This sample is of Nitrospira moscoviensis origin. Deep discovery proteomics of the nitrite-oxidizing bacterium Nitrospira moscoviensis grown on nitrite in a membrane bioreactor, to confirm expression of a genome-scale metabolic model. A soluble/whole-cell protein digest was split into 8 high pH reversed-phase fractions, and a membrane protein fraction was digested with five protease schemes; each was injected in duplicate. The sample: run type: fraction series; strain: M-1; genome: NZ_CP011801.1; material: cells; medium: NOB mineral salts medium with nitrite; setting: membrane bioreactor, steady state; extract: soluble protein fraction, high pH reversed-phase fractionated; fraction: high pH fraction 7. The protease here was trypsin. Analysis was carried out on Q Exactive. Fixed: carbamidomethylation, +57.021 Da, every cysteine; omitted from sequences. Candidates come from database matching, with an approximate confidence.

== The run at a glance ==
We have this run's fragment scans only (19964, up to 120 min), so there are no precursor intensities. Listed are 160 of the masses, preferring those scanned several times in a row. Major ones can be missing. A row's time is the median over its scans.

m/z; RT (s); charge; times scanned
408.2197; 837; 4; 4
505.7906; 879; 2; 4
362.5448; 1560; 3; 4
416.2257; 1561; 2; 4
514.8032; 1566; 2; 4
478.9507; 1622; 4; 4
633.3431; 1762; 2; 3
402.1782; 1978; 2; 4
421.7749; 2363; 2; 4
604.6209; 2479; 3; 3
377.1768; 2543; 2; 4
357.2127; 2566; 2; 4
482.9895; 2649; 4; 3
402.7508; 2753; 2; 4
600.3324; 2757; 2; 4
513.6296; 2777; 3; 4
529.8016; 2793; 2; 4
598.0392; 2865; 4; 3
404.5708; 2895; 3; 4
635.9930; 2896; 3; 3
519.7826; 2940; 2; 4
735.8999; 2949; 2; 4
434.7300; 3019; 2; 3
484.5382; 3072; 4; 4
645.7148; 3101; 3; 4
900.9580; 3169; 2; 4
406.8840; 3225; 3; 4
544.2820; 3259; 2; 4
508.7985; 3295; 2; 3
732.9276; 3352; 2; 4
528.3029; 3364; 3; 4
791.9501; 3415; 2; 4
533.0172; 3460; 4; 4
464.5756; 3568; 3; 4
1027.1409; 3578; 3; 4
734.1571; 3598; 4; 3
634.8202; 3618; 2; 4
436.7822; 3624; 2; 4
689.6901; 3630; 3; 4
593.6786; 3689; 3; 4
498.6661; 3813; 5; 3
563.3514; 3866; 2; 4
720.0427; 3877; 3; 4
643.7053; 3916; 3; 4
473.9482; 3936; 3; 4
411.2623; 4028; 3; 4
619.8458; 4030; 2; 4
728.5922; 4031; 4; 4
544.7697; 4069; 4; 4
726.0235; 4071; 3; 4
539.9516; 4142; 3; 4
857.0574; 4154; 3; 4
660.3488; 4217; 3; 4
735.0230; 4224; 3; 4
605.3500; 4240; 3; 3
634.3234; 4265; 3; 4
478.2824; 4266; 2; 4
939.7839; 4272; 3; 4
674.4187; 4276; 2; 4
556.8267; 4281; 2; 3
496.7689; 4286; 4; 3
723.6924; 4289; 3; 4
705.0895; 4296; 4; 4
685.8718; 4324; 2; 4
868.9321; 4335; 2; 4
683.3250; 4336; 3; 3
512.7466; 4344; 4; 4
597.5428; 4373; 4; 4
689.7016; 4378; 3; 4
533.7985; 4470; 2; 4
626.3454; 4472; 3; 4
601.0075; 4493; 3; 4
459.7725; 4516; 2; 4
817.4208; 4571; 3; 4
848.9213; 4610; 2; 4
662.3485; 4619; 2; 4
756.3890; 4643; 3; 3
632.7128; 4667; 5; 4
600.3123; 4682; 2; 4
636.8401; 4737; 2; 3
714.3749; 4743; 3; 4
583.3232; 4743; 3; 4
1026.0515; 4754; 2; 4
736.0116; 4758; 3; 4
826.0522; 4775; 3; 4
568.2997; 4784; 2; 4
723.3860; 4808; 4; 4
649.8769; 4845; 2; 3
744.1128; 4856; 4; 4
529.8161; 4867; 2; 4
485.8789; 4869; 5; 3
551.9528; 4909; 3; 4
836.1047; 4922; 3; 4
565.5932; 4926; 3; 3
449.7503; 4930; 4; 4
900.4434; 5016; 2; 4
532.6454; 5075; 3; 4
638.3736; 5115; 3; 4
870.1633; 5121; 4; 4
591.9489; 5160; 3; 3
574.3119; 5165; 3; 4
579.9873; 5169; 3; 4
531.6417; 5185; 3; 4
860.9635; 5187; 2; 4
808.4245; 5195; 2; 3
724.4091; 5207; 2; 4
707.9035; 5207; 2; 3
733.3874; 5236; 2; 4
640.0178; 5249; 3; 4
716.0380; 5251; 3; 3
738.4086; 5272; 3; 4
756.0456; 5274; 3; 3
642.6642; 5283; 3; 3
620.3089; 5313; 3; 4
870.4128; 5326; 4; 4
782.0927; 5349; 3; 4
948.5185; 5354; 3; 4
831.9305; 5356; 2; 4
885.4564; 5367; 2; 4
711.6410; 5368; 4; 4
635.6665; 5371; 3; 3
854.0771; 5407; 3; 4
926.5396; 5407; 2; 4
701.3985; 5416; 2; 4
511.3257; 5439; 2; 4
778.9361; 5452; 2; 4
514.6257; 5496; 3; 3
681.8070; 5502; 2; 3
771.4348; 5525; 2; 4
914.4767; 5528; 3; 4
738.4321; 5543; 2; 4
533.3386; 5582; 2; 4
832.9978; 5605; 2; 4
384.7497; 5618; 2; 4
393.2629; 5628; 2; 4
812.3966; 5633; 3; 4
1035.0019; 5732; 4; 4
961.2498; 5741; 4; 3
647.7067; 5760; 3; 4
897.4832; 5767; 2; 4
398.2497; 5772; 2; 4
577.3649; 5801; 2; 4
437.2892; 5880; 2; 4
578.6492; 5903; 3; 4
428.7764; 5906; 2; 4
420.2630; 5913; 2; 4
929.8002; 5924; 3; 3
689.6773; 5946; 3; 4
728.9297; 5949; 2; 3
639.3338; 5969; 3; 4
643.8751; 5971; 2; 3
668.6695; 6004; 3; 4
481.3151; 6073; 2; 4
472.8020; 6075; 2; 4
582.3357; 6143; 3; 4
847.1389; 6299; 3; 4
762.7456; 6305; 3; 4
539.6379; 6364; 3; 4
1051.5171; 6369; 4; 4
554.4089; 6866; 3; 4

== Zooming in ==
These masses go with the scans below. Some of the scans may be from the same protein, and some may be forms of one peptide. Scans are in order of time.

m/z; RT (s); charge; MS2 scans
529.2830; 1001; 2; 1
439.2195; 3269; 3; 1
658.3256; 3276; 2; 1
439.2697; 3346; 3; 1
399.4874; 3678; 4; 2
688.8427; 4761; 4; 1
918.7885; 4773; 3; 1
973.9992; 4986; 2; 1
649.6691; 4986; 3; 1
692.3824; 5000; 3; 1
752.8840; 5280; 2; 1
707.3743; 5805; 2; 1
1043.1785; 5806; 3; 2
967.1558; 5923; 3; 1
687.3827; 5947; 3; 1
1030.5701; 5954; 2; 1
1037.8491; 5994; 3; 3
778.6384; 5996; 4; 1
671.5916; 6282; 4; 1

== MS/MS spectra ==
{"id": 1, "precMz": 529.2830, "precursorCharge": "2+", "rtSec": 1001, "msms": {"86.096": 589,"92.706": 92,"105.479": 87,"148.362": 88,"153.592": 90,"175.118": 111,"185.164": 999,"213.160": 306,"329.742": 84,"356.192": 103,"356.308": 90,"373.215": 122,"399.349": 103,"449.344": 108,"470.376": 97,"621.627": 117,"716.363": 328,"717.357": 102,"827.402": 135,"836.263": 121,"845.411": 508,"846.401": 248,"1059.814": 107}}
Labelled peaks: 86.096 [imm(L/I)]; 175.118 [y1+]; 185.164 [a2+]; 213.160 [b2+]; 356.192 [y3-NH3+]; 373.215 [y3+]; 716.363 [y7+]; 827.402 [y8-H2O+]; 845.411 [y8+]
Match: LVEGTNAPTR (high, 90%)

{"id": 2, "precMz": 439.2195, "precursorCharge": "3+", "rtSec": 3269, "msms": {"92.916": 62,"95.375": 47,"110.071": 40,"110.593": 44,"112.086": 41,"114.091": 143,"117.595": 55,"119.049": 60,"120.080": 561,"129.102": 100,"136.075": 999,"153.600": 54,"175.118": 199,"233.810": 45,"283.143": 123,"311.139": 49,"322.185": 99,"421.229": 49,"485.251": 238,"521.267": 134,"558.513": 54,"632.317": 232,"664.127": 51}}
Labelled peaks: 112.086 [imm(R-NH3)]; 120.080 [imm(F)]; 136.075 [imm(Y)]; 175.118 [y1+]; 283.143 [int. YF-CO]; 311.139 [int. YF]; 322.185 [y2+]; 485.251 [y3+]; 521.267 [b5+]; 632.317 [y4+]
Match: KGTYAYFYFR (very high, 99%)

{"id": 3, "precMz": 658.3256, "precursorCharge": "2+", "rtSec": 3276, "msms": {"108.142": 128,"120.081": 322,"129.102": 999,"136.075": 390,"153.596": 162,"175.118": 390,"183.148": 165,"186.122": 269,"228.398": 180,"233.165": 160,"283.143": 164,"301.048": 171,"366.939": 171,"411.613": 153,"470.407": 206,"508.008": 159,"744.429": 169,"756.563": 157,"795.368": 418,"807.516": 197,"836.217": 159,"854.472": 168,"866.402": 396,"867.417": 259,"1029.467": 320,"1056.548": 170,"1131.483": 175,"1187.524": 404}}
Labelled peaks: 120.081 [imm(F)]; 136.075 [imm(Y)]; 175.118 [y1+]; 186.122 [b2+]; 795.368 [y5+]; 866.402 [y6+]; 1029.467 [y7+]; 1187.524 [y9+]
Match: KGTYAYFYFR (very high, 99%)

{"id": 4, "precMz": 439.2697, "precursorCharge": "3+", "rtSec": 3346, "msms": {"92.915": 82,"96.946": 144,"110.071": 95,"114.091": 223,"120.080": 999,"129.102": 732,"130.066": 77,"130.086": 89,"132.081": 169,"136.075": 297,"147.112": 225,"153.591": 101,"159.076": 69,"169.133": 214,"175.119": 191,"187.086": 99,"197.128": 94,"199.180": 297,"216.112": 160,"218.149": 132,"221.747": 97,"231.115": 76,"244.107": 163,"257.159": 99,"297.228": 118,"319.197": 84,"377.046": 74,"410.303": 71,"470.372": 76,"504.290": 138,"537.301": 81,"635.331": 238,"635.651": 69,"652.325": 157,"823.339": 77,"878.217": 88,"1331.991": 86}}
Labelled peaks: 120.080 [imm(F)]; 129.102 [y1-H2O+]; 130.086 [y1-NH3+]; 147.112 [y1+]; 169.133 [b3-H2O++]; 199.180 [a2+]; 218.149 [y2+]; 319.197 [y3+]; 537.301 [y5+]; 652.325 [y6+]
Match: LIKPVLDAFTAK (high, 90%)

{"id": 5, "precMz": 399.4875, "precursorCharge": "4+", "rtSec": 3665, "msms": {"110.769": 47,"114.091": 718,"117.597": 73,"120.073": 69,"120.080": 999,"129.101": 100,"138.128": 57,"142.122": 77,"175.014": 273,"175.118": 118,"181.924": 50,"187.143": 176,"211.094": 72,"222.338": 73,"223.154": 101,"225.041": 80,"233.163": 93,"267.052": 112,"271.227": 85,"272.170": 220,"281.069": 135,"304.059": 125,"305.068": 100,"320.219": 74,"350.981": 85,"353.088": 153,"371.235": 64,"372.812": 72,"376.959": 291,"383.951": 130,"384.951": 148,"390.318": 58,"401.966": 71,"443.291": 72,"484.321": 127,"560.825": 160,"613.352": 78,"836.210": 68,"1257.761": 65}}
Labelled peaks: 120.080 [imm(F)]; 175.118 [y1+]; 233.163 [a2+]; 272.170 [y2+]; 371.235 [y3+]; 484.321 [y4+]; 560.825 [y9++]
Match: FLTIHLEKELVPR (high, 90%)

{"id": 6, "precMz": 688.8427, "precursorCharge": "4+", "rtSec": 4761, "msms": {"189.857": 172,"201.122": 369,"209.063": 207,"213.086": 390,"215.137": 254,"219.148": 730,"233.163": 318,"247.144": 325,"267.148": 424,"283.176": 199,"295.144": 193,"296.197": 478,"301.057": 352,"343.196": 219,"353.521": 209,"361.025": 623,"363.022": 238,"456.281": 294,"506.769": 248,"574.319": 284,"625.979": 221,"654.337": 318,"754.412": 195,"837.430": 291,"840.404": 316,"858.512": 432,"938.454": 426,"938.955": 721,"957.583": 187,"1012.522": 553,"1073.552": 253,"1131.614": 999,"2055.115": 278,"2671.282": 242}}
Labelled peaks: 201.122 [b2+]; 296.197 [b3-H2O+]; 343.196 [y3-NH3+]; 625.979 [y16+++]; 654.337 [y11++]; 837.430 [y7+]; 840.404 [b15++]; 938.454 [y16++]; 938.955 [y16++ iso1]; 1073.552 [b10+]
Match: VTLFFGPDPVDEQPHHVACVFNVK (high, 90%)

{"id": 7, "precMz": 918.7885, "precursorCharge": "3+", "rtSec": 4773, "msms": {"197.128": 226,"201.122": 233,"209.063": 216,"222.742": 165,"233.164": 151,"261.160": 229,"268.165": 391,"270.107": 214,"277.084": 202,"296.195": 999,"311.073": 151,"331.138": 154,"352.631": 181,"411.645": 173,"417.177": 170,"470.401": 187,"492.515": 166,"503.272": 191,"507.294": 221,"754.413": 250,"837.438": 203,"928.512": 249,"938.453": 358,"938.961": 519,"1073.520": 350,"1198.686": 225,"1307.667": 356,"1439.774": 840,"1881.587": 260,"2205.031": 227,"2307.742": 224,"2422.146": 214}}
Labelled peaks: 201.122 [b2+]; 270.107 [int. GPD]; 296.195 [b3-H2O+]; 417.177 [int. FGPD]; 507.294 [y4+]; 837.438 [y7+]; 938.453 [y16++]; 938.961 [y16++ iso1]; 1307.667 [y11+]; 2422.146 [y21-NH3+]
Match: VTLFFGPDPVDEQPHHVACVFNVK at M+2 (low, 60%); or none of these (low, 40%)

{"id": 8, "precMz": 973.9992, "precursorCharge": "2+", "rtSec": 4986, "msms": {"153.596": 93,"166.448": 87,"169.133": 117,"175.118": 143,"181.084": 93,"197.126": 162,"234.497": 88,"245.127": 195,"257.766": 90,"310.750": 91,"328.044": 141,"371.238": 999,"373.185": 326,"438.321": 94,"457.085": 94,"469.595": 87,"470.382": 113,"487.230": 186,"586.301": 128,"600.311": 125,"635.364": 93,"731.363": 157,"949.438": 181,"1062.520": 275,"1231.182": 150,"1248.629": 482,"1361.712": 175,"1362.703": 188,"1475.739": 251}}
Labelled peaks: 169.133 [a2+]; 175.118 [y1+]; 197.126 [b2+]; 245.127 [int. PF]; 371.238 [y3+]; 373.185 [int. PFQ]; 487.230 [int. PFQN]; 586.301 [b5+]; 600.311 [int. PFQNI]; 731.363 [y7+]; 949.438 [y9+]; 1062.520 [y10+]; 1248.629 [y12+]; 1361.712 [y13+]; 1475.739 [y14+]
Match: VPFQNISVLSMGTSDPVR (very high, 99%)

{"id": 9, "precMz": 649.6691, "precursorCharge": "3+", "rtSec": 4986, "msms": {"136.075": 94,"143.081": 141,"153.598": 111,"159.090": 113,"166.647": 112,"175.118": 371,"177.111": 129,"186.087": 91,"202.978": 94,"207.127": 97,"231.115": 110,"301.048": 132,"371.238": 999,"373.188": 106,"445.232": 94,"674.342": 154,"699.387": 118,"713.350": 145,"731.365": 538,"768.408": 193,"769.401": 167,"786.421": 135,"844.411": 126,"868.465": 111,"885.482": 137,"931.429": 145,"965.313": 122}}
Same neutral mass as scan 8, in a different charge state and at about the same time. Recurring here: that scan's y1+, y3+ and y7+.
Labelled peaks: 175.118 [y1+]; 371.238 [y3+]; 373.188 [int. PFQ]; 674.342 [y6+]; 699.387 [b6+]; 713.350 [y7-H2O+]; 731.365 [y7+]; 768.408 [b7-H2O+]; 786.421 [b7+]; 868.465 [b8-NH3+]; 885.482 [b8+]; 931.429 [y9-H2O+]
Match: VPFQNISVLSMGTSDPVR (high, 90%)

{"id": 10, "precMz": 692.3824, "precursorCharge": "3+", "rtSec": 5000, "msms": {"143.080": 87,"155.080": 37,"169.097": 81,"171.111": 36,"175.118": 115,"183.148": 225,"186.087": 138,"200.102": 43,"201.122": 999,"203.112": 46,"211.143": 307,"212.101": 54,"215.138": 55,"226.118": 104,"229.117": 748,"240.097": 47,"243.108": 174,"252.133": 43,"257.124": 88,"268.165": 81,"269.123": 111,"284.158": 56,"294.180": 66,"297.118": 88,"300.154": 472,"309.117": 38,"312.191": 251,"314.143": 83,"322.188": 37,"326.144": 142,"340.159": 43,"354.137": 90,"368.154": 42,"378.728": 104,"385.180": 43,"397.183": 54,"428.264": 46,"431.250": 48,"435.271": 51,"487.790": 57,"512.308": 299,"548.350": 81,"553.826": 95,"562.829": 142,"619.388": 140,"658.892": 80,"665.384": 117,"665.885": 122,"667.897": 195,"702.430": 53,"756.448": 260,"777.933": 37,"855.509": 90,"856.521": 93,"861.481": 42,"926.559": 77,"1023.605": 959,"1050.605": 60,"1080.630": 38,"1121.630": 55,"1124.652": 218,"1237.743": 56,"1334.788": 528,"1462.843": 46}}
Labelled peaks: 143.080 [int. AA]; 169.097 [int. AP]; 171.111 [int. AV]; 175.118 [y1+]; 183.148 [int. PL-CO]; 186.087 [int. GQ]; 200.102 [int. AAG]; 201.122 [a2+]; 211.143 [int. PL]; 215.138 [int. LT]; 226.118 [int. GAP]; 229.117 [b2+]; 243.108 [int. GGQ]; 257.124 [int. QGA]; 268.165 [int. PAV]; 294.180 [int. PLT-H2O]; 300.154 [b3+]; 312.191 [int. PLT]; 314.143 [int. AGGQ]; 322.188 [y2+]; 378.728 [y6++]; 428.264 [y7++]; 435.271 [y3+]; 512.308 [y9++]; 548.350 [y4+]; 553.826 [y10-H2O++]; 562.829 [y10++]; 619.388 [y5+]; 658.892 [y12-H2O++]; 667.897 [y12++]; 756.448 [y6+]; 855.509 [y7+]; 926.559 [y8+]; 1023.605 [y9+]; 1124.652 [y10+]; 1237.743 [y11+]; 1334.788 [y12+]; 1462.843 [y14+]
Match: DIAAGGQGAPLTPAVHALLFR (very high, 99%)

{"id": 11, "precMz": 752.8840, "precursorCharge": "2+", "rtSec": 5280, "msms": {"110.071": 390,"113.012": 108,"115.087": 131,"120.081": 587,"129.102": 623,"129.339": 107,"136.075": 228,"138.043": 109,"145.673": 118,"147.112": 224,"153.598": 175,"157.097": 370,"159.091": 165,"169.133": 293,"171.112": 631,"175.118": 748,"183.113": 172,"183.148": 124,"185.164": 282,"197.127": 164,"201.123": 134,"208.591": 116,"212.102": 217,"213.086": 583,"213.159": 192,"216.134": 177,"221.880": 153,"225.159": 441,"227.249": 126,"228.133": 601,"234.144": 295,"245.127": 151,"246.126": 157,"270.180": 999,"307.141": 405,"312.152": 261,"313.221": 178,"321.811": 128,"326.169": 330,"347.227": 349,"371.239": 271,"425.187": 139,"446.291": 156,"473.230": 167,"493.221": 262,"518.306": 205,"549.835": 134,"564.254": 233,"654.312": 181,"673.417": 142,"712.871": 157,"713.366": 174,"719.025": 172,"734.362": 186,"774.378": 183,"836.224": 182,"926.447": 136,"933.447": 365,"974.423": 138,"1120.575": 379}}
Labelled peaks: 120.081 [imm(F)]; 129.102 [y1-H2O+]; 147.112 [y1+]; 159.091 [imm(W)]; 169.133 [a2+]; 197.127 [b2+]; 307.141 [y2+]; 312.152 [b3+]; 326.169 [int. PDL]; 493.221 [y3+]; 564.254 [y4+]; 734.362 [y6+]; 933.447 [y8+]
Match: VPDLFAQAVAWCK (very high, 99%)
Likely also present: LGVIGGAFDNLVLSK [z=2] - 171.112 [b2+]; 234.144 [y2+]; 270.180 [b3+]; 347.227 [y3+]; 446.291 [y4+]; 673.417 [y6+]

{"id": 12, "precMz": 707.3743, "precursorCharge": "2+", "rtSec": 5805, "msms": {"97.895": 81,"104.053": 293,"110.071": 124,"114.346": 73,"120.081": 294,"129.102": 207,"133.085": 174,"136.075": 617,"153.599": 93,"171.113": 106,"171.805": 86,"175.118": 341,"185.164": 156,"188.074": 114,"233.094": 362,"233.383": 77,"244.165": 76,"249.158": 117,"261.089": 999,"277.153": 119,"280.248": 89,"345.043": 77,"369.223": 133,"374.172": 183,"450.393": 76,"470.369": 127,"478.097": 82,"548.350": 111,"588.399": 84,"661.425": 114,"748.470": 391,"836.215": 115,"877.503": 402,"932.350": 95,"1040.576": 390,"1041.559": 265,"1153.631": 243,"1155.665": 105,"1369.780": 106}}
Labelled peaks: 104.053 [imm(M)]; 120.081 [imm(F)]; 136.075 [imm(Y)]; 175.118 [y1+]; 233.094 [a2+]; 249.158 [int. LY-CO]; 261.089 [b2+]; 277.153 [int. LY]; 374.172 [b3+]; 548.350 [y4+]; 661.425 [y5+]; 748.470 [y6+]; 877.503 [y7+]; 1040.576 [y8+]
Match: MELYESLFIIR (very high, 99%)

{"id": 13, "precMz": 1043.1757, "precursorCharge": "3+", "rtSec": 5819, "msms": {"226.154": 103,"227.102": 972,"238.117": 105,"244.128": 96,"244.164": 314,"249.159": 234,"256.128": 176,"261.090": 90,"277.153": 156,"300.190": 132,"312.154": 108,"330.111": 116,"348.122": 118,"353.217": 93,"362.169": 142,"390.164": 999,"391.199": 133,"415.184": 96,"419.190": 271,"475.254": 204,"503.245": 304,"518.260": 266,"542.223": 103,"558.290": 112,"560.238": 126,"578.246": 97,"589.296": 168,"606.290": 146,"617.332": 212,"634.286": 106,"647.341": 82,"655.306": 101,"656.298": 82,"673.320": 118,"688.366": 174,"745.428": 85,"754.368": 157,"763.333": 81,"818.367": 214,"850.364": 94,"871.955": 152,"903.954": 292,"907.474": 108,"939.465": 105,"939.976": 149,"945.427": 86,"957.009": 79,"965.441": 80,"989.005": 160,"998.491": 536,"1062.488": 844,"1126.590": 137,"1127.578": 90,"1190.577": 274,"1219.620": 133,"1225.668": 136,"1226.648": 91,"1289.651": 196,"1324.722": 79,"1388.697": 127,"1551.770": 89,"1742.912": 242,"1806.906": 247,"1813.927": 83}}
Labelled peaks: 226.154 [y2-H2O+]; 238.117 [y4-NH3++]; 244.164 [y2+]; 256.128 [int. APS]; 300.190 [int. SIV]; 330.111 [int. MES-H2O]; 348.122 [int. MES]; 390.164 [int. PEY]; 391.199 [y3+]; 415.184 [b4+]; 419.190 [int. PSAY]; 503.245 [int. PEYI]; 518.260 [int. PSAYV]; 560.238 [b5-H2O+]; 578.246 [b5+]; 606.290 [y5+]; 634.286 [int. PEYIM]; 673.320 [b6-H2O+]; 754.368 [y7-CH4SO+]; 763.333 [int. PEYIME]; 818.367 [y7+]; 871.955 [y16-CH4SO++]; 903.954 [y16++]; 907.474 [y17-CH4SO++]; 939.465 [y17++]; 957.009 [y18-CH4SO++]; 965.441 [y8+]; 989.005 [y18++]; 998.491 [y9-CH4SO+]; 1062.488 [y9+]; 1126.590 [y10-CH4SO+]; 1190.577 [y10+]; 1289.651 [y11+]; 1324.722 [y12-CH4SO+]; 1388.697 [y12+]; 1551.770 [y13+]; 1742.912 [y16-CH4SO+]; 1806.906 [y16+]
Match: STPEYIMESIVAPSAYVVKPFPDNTM[Oxidation]PK (very high, 99%)

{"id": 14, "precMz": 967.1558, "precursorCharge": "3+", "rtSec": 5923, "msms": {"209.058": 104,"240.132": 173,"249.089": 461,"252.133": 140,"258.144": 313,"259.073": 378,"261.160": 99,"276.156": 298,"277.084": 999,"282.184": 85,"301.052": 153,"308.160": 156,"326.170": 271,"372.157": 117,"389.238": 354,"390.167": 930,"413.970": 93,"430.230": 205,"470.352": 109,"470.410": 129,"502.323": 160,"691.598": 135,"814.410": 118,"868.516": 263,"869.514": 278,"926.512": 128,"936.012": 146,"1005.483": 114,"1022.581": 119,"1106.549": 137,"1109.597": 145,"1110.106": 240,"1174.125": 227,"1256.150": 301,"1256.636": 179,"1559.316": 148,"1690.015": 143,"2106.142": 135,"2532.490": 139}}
Labelled peaks: 249.089 [a2+]; 258.144 [y2-H2O+]; 259.073 [b2-H2O+]; 261.160 [int. LF]; 276.156 [y2+]; 277.084 [b2+]; 326.170 [b3-CH4SO+]; 372.157 [b3-H2O+]; 389.238 [y3+]; 390.167 [b3+]; 502.323 [y4+]; 814.410 [y15-NH3++]; 936.012 [y17++]; 1109.597 [y20++]; 1110.106 [y20++ iso1]; 1174.125 [y21++]
Match: M[Oxidation]ELYESLFIIRPSVSDEETAALIEK (high, 90%)

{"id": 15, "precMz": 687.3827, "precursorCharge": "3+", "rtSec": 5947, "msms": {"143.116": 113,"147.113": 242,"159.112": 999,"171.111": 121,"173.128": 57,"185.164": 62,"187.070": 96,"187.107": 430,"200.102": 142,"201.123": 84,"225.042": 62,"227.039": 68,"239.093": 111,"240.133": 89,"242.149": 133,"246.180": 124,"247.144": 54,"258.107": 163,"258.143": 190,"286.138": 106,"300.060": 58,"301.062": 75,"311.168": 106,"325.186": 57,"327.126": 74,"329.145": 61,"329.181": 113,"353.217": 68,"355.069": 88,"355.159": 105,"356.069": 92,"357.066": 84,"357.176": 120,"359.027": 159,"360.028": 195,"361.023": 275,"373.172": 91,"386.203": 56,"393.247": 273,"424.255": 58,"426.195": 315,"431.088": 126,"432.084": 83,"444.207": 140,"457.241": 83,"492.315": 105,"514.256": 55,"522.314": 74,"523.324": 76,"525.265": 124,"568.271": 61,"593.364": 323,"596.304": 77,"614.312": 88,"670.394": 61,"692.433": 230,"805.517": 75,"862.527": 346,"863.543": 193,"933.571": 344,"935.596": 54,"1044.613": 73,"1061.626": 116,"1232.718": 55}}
Labelled peaks: 143.116 [int. VA-CO]; 147.113 [y1+]; 159.112 [a2+]; 171.111 [int. VA]; 173.128 [int. VT-CO]; 187.070 [int. AD]; 187.107 [b2+]; 200.102 [int. AQ]; 201.123 [int. VT]; 240.133 [b3-H2O+]; 242.149 [int. LQ]; 246.180 [y2+]; 247.144 [int. VF]; 258.107 [int. ADA]; 258.143 [b3+]; 286.138 [int. VAD]; 355.159 [b4-H2O+]; 357.176 [int. VADA]; 373.172 [b4+]; 386.203 [int. VAQS]; 393.247 [y3+]; 426.195 [b5-H2O+]; 444.207 [b5+]; 492.315 [y4+]; 522.314 [y10-H2O++]; 525.265 [b6-H2O+]; 593.364 [y5+]; 596.304 [b7-H2O+]; 614.312 [b7+]; 692.433 [y6+]; 805.517 [y7+]; 862.527 [y8+]; 933.571 [y9+]; 1044.613 [y10-NH3+]; 1061.626 [y10+]
Match: SVADAVAQSGLQAGLVTVFVK (very high, 99%)

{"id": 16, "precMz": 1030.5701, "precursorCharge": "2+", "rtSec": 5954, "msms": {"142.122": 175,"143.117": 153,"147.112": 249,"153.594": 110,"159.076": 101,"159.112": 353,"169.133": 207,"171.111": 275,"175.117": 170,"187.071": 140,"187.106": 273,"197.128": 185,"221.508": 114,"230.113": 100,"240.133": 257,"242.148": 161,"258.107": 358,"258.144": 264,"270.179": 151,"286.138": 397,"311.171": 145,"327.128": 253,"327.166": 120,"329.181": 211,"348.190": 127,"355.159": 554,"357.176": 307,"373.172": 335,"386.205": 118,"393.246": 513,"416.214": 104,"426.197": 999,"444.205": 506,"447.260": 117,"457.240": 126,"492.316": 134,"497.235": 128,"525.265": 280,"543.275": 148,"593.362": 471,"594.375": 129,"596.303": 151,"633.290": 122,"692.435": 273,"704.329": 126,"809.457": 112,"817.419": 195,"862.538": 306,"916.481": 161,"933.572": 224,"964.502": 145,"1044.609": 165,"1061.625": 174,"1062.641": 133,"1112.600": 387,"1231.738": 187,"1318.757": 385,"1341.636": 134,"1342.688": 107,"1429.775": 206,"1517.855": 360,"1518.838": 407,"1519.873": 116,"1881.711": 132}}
Same neutral mass as scan 15, at another charge and at about the same time. Shared peaks include that scan's y1+, y3+, y4+, y5+, y6+, y8+, y9+ and y10+.
Labelled peaks: 143.117 [int. VA-CO]; 147.112 [y1+]; 159.076 [int. AD-CO]; 159.112 [a2+]; 171.111 [int. VA]; 187.071 [int. AD]; 187.106 [b2+]; 240.133 [b3-H2O+]; 242.148 [int. LQ]; 258.107 [int. ADA]; 258.144 [b3+]; 270.179 [int. GLV]; 286.138 [int. VAD]; 348.190 [int. TVF]; 355.159 [b4-H2O+]; 357.176 [int. VADA]; 373.172 [b4+]; 393.246 [y3+]; 416.214 [a5+]; 426.197 [b5-H2O+]; 444.205 [b5+]; 447.260 [int. VTVF]; 492.316 [y4+]; 525.265 [b6-H2O+]; 543.275 [b6+]; 593.362 [y5+]; 596.303 [b7-H2O+]; 692.435 [y6+]; 862.538 [y8+]; 933.572 [y9+]; 1044.609 [y10-NH3+]; 1061.625 [y10+]; 1231.738 [y12+]; 1318.757 [y13+]; 1429.775 [y14-NH3+]; 1517.855 [y15+]
Match: SVADAVAQSGLQAGLVTVFVK (very high, 99%)

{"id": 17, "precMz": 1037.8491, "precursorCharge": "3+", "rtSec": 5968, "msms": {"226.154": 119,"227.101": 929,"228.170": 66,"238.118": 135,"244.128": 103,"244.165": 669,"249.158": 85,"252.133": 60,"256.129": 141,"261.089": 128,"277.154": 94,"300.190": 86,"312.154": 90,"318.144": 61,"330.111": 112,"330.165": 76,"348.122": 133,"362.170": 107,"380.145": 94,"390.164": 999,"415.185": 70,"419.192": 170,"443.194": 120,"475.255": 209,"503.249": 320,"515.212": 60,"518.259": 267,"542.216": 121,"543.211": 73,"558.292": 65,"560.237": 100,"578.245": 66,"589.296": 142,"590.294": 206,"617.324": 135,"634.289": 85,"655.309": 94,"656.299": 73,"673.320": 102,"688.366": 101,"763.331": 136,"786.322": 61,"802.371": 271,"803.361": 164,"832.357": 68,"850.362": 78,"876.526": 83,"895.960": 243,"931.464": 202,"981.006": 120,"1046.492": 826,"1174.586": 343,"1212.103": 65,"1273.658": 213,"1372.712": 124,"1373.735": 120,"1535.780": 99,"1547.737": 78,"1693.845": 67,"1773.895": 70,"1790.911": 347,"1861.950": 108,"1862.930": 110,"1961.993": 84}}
Relative to scan 13, this peptide measures about 15.98 Da lighter. The peaks in common include scan 13's b4+, b5+ and y2+. Shifted by that mass: scan 13's y7+ to 802.371, y9+ to 1046.492, y10+ to 1174.586, y11+ to 1273.658, y12+ to 1372.712.
Labelled peaks: 226.154 [y2-H2O+]; 238.118 [int. APS-H2O]; 244.165 [y2+]; 256.129 [int. APS]; 300.190 [int. SIV]; 312.154 [int. ESI-H2O]; 330.111 [int. MES-H2O]; 330.165 [int. ESI]; 348.122 [int. MES]; 390.164 [int. PEY]; 415.185 [b4+]; 419.192 [int. PSAY]; 503.249 [int. PEYI]; 518.259 [int. PSAYV]; 560.237 [b5-H2O+]; 578.245 [b5+]; 590.294 [y5+]; 617.324 [int. PSAYVV]; 634.289 [int. PEYIM]; 673.320 [b6-H2O+]; 763.331 [int. PEYIME]; 802.371 [y7+]; 895.960 [y16++]; 931.464 [y17++]; 981.006 [y18++]; 1046.492 [y9+]; 1174.586 [y10+]; 1273.658 [y11+]; 1372.712 [y12+]; 1535.780 [y13+]; 1693.845 [y15+]; 1773.895 [y16-NH3+]; 1790.911 [y16+]; 1861.950 [y17+]
Match: STPEYIMESIVAPSAYVVKPFPDNTMPK (very high, 99%)

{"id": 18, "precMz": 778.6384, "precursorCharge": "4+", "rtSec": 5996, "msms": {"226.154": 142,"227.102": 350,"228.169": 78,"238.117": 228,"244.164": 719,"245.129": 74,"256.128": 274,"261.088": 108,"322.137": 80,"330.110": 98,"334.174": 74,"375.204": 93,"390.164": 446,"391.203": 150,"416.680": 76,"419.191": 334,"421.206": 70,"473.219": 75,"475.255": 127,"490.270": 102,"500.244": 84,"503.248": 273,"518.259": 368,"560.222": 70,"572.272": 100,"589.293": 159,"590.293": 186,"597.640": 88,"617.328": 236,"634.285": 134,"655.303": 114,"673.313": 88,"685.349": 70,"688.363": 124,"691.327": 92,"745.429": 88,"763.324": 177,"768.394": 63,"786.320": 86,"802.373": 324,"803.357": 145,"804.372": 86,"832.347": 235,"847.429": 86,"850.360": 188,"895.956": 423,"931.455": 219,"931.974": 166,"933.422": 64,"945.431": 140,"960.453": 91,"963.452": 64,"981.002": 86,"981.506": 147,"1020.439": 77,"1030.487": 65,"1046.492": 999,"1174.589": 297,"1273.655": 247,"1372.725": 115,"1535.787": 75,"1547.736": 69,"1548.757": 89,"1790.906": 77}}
Same neutral mass as scan 17, at another charge and at about the same time. The peaks in common include that scan's y9+, y10+, y11+, y12+, y13+, y16+, y16++ and y18++.
Labelled peaks: 226.154 [y2-H2O+]; 238.117 [int. APS-H2O]; 244.164 [y2+]; 256.128 [int. APS]; 322.137 [int. SAY]; 334.174 [int. AYV]; 375.204 [y3+]; 390.164 [int. PEY]; 419.191 [int. PSAY]; 421.206 [int. SAYV]; 503.248 [int. PEYI]; 518.259 [int. PSAYV]; 590.293 [y5+]; 597.640 [y16+++]; 617.328 [int. PSAYVV]; 634.285 [int. PEYIM]; 673.313 [b6-H2O+]; 691.327 [b6+]; 768.394 [y13++]; 802.373 [y7+]; 847.429 [y15++]; 895.956 [y16++]; 981.002 [y18++]; 981.506 [y18++ iso1]; 1020.439 [b9-H2O+]; 1046.492 [y9+]; 1174.589 [y10+]; 1273.655 [y11+]; 1372.725 [y12+]; 1535.787 [y13+]; 1790.906 [y16+]
Match: STPEYIMESIVAPSAYVVKPFPDNTMPK (high, 90%)

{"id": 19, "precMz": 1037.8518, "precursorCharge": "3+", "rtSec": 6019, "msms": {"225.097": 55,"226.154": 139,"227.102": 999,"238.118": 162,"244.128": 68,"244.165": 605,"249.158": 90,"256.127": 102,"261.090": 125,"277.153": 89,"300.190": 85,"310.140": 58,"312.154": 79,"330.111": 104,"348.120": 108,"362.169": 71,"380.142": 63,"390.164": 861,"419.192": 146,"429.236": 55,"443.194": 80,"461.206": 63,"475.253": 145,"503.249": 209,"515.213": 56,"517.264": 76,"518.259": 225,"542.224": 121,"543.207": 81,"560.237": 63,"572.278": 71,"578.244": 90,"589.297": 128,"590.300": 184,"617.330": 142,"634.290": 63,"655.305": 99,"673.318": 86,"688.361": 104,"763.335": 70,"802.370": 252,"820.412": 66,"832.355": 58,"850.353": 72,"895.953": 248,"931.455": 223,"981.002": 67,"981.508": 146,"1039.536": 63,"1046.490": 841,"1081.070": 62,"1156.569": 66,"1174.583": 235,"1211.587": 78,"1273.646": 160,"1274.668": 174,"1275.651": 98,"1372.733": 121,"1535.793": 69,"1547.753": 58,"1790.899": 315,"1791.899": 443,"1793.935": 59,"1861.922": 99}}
Same precursor as scan 17. The peaks in common include that scan's y11+, y12+, y13+, y16+, y16++, y17+, y17++ and y18++.
Labelled peaks: 226.154 [y2-H2O+]; 238.118 [int. APS-H2O]; 244.165 [y2+]; 256.127 [int. APS]; 300.190 [int. SIV]; 330.111 [int. MES-H2O]; 348.120 [int. MES]; 390.164 [int. PEY]; 419.192 [int. PSAY]; 461.206 [int. IMES]; 503.249 [int. PEYI]; 518.259 [int. PSAYV]; 560.237 [b5-H2O+]; 572.278 [y5-H2O+]; 578.244 [b5+]; 590.300 [y5+]; 634.290 [int. PEYIM]; 673.318 [b6-H2O+]; 802.370 [y7+]; 895.953 [y16++]; 931.455 [y17++]; 981.002 [y18++]; 981.508 [y18++ iso1]; 1046.490 [y9+]; 1081.070 [y20++]; 1156.569 [y10-H2O+]; 1174.583 [y10+]; 1273.646 [y11+]; 1372.733 [y12+]; 1535.793 [y13+]; 1790.899 [y16+]; 1791.899 [y16+ iso1]; 1861.922 [y17+]
Match: STPEYIMESIVAPSAYVVKPFPDNTMPK (high, 90%)

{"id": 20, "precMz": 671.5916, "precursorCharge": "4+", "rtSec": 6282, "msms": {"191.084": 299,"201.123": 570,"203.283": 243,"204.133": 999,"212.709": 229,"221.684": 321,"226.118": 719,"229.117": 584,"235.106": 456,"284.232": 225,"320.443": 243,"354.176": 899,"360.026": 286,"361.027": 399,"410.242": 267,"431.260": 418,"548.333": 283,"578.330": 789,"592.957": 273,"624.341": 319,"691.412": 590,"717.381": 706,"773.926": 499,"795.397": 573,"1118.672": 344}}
Labelled peaks: 201.123 [a2+]; 204.133 [y2+]; 226.118 [int. PQ]; 229.117 [b2+]; 235.106 [int. FS]; 354.176 [int. PQQ]; 431.260 [y5+]; 578.330 [y6+]; 624.341 [y12++]; 691.412 [y7+]; 717.381 [y14++]; 773.926 [y15++]; 1118.672 [y11+]
Match: LDFSSMTPQQLADEGEKIIFGGIGK at M+2 (high, 90%)

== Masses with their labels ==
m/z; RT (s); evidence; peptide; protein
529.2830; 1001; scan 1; LVEGTNAPTR; Putative dihem cytochrome c (A0A0K2GGR8)
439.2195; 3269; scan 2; KGTYAYFYFR; rpsF
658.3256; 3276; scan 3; KGTYAYFYFR; rpsF
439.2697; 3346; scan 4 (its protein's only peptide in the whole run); LIKPVLDAFTAK; ABC transporter, periplasmic binding component, putative Fe3+ transport system (A0A0K2G903) (rests on one peptide)
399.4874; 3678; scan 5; FLTIHLEKELVPR; rpsF
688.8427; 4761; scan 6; VTLFFGPDPVDEQPHHVACVFNVK; Uncharacterized protein (A0A0K2G7N8)
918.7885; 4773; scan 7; VTLFFGPDPVDEQPHHVACVFNVK at M+2 (uncertain); Uncharacterized protein (A0A0K2G7N8), if the peptide is right
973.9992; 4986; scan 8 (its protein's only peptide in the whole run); VPFQNISVLSMGTSDPVR; Putative Patatin-like phospholipase (A0A0K2GER8) (rests on one peptide)
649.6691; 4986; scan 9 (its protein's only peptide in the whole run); VPFQNISVLSMGTSDPVR; Putative Patatin-like phospholipase (A0A0K2GER8) (rests on one peptide)
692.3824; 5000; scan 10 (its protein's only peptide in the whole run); DIAAGGQGAPLTPAVHALLFR; anmK (rests on one peptide)
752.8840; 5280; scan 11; VPDLFAQAVAWCK; Uncharacterized protein (A0A0K2G7N8)
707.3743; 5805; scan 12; MELYESLFIIR; rpsF
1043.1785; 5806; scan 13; STPEYIMESIVAPSAYVVKPFPDNTM[Oxidation]PK; Putative dihem cytochrome c (A0A0K2GGR8)
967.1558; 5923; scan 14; M[Oxidation]ELYESLFIIRPSVSDEETAALIEK; rpsF
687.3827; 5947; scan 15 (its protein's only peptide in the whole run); SVADAVAQSGLQAGLVTVFVK; YjbQ family protein (A0A0K2G8E6) (rests on one peptide)
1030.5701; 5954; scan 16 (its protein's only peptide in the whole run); SVADAVAQSGLQAGLVTVFVK; YjbQ family protein (A0A0K2G8E6) (rests on one peptide)
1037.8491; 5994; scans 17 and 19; STPEYIMESIVAPSAYVVKPFPDNTMPK; Putative dihem cytochrome c (A0A0K2GGR8)
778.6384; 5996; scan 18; STPEYIMESIVAPSAYVVKPFPDNTMPK; Putative dihem cytochrome c (A0A0K2GGR8)
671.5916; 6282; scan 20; LDFSSMTPQQLADEGEKIIFGGIGK at M+2; Putative dihem cytochrome c (A0A0K2GGR8)

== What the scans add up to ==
- Scans 1, 13, 17, 18, 19 and 20: 3 peptides of Putative dihem cytochrome c (NITMOv2_3642, A0A0K2GGR8). These scans cover residues 130-154, 358-367 and 379-406 of its 437 residues.
- Scans 2, 3, 5, 12 and 14: 4 peptides of Small ribosomal subunit protein bS6 (rpsF, A0A0K2G8Z5). These scans cover residues 1-25, 57-66 and 88-100 of its 115 residues.
- Scans 6 and 11: 2 peptides of Uncharacterized protein (NITMOv2_0187, A0A0K2G7N8). These scans cover residues 23-46 and 97-109 of its 165 residues. Scan 7 may belong here too.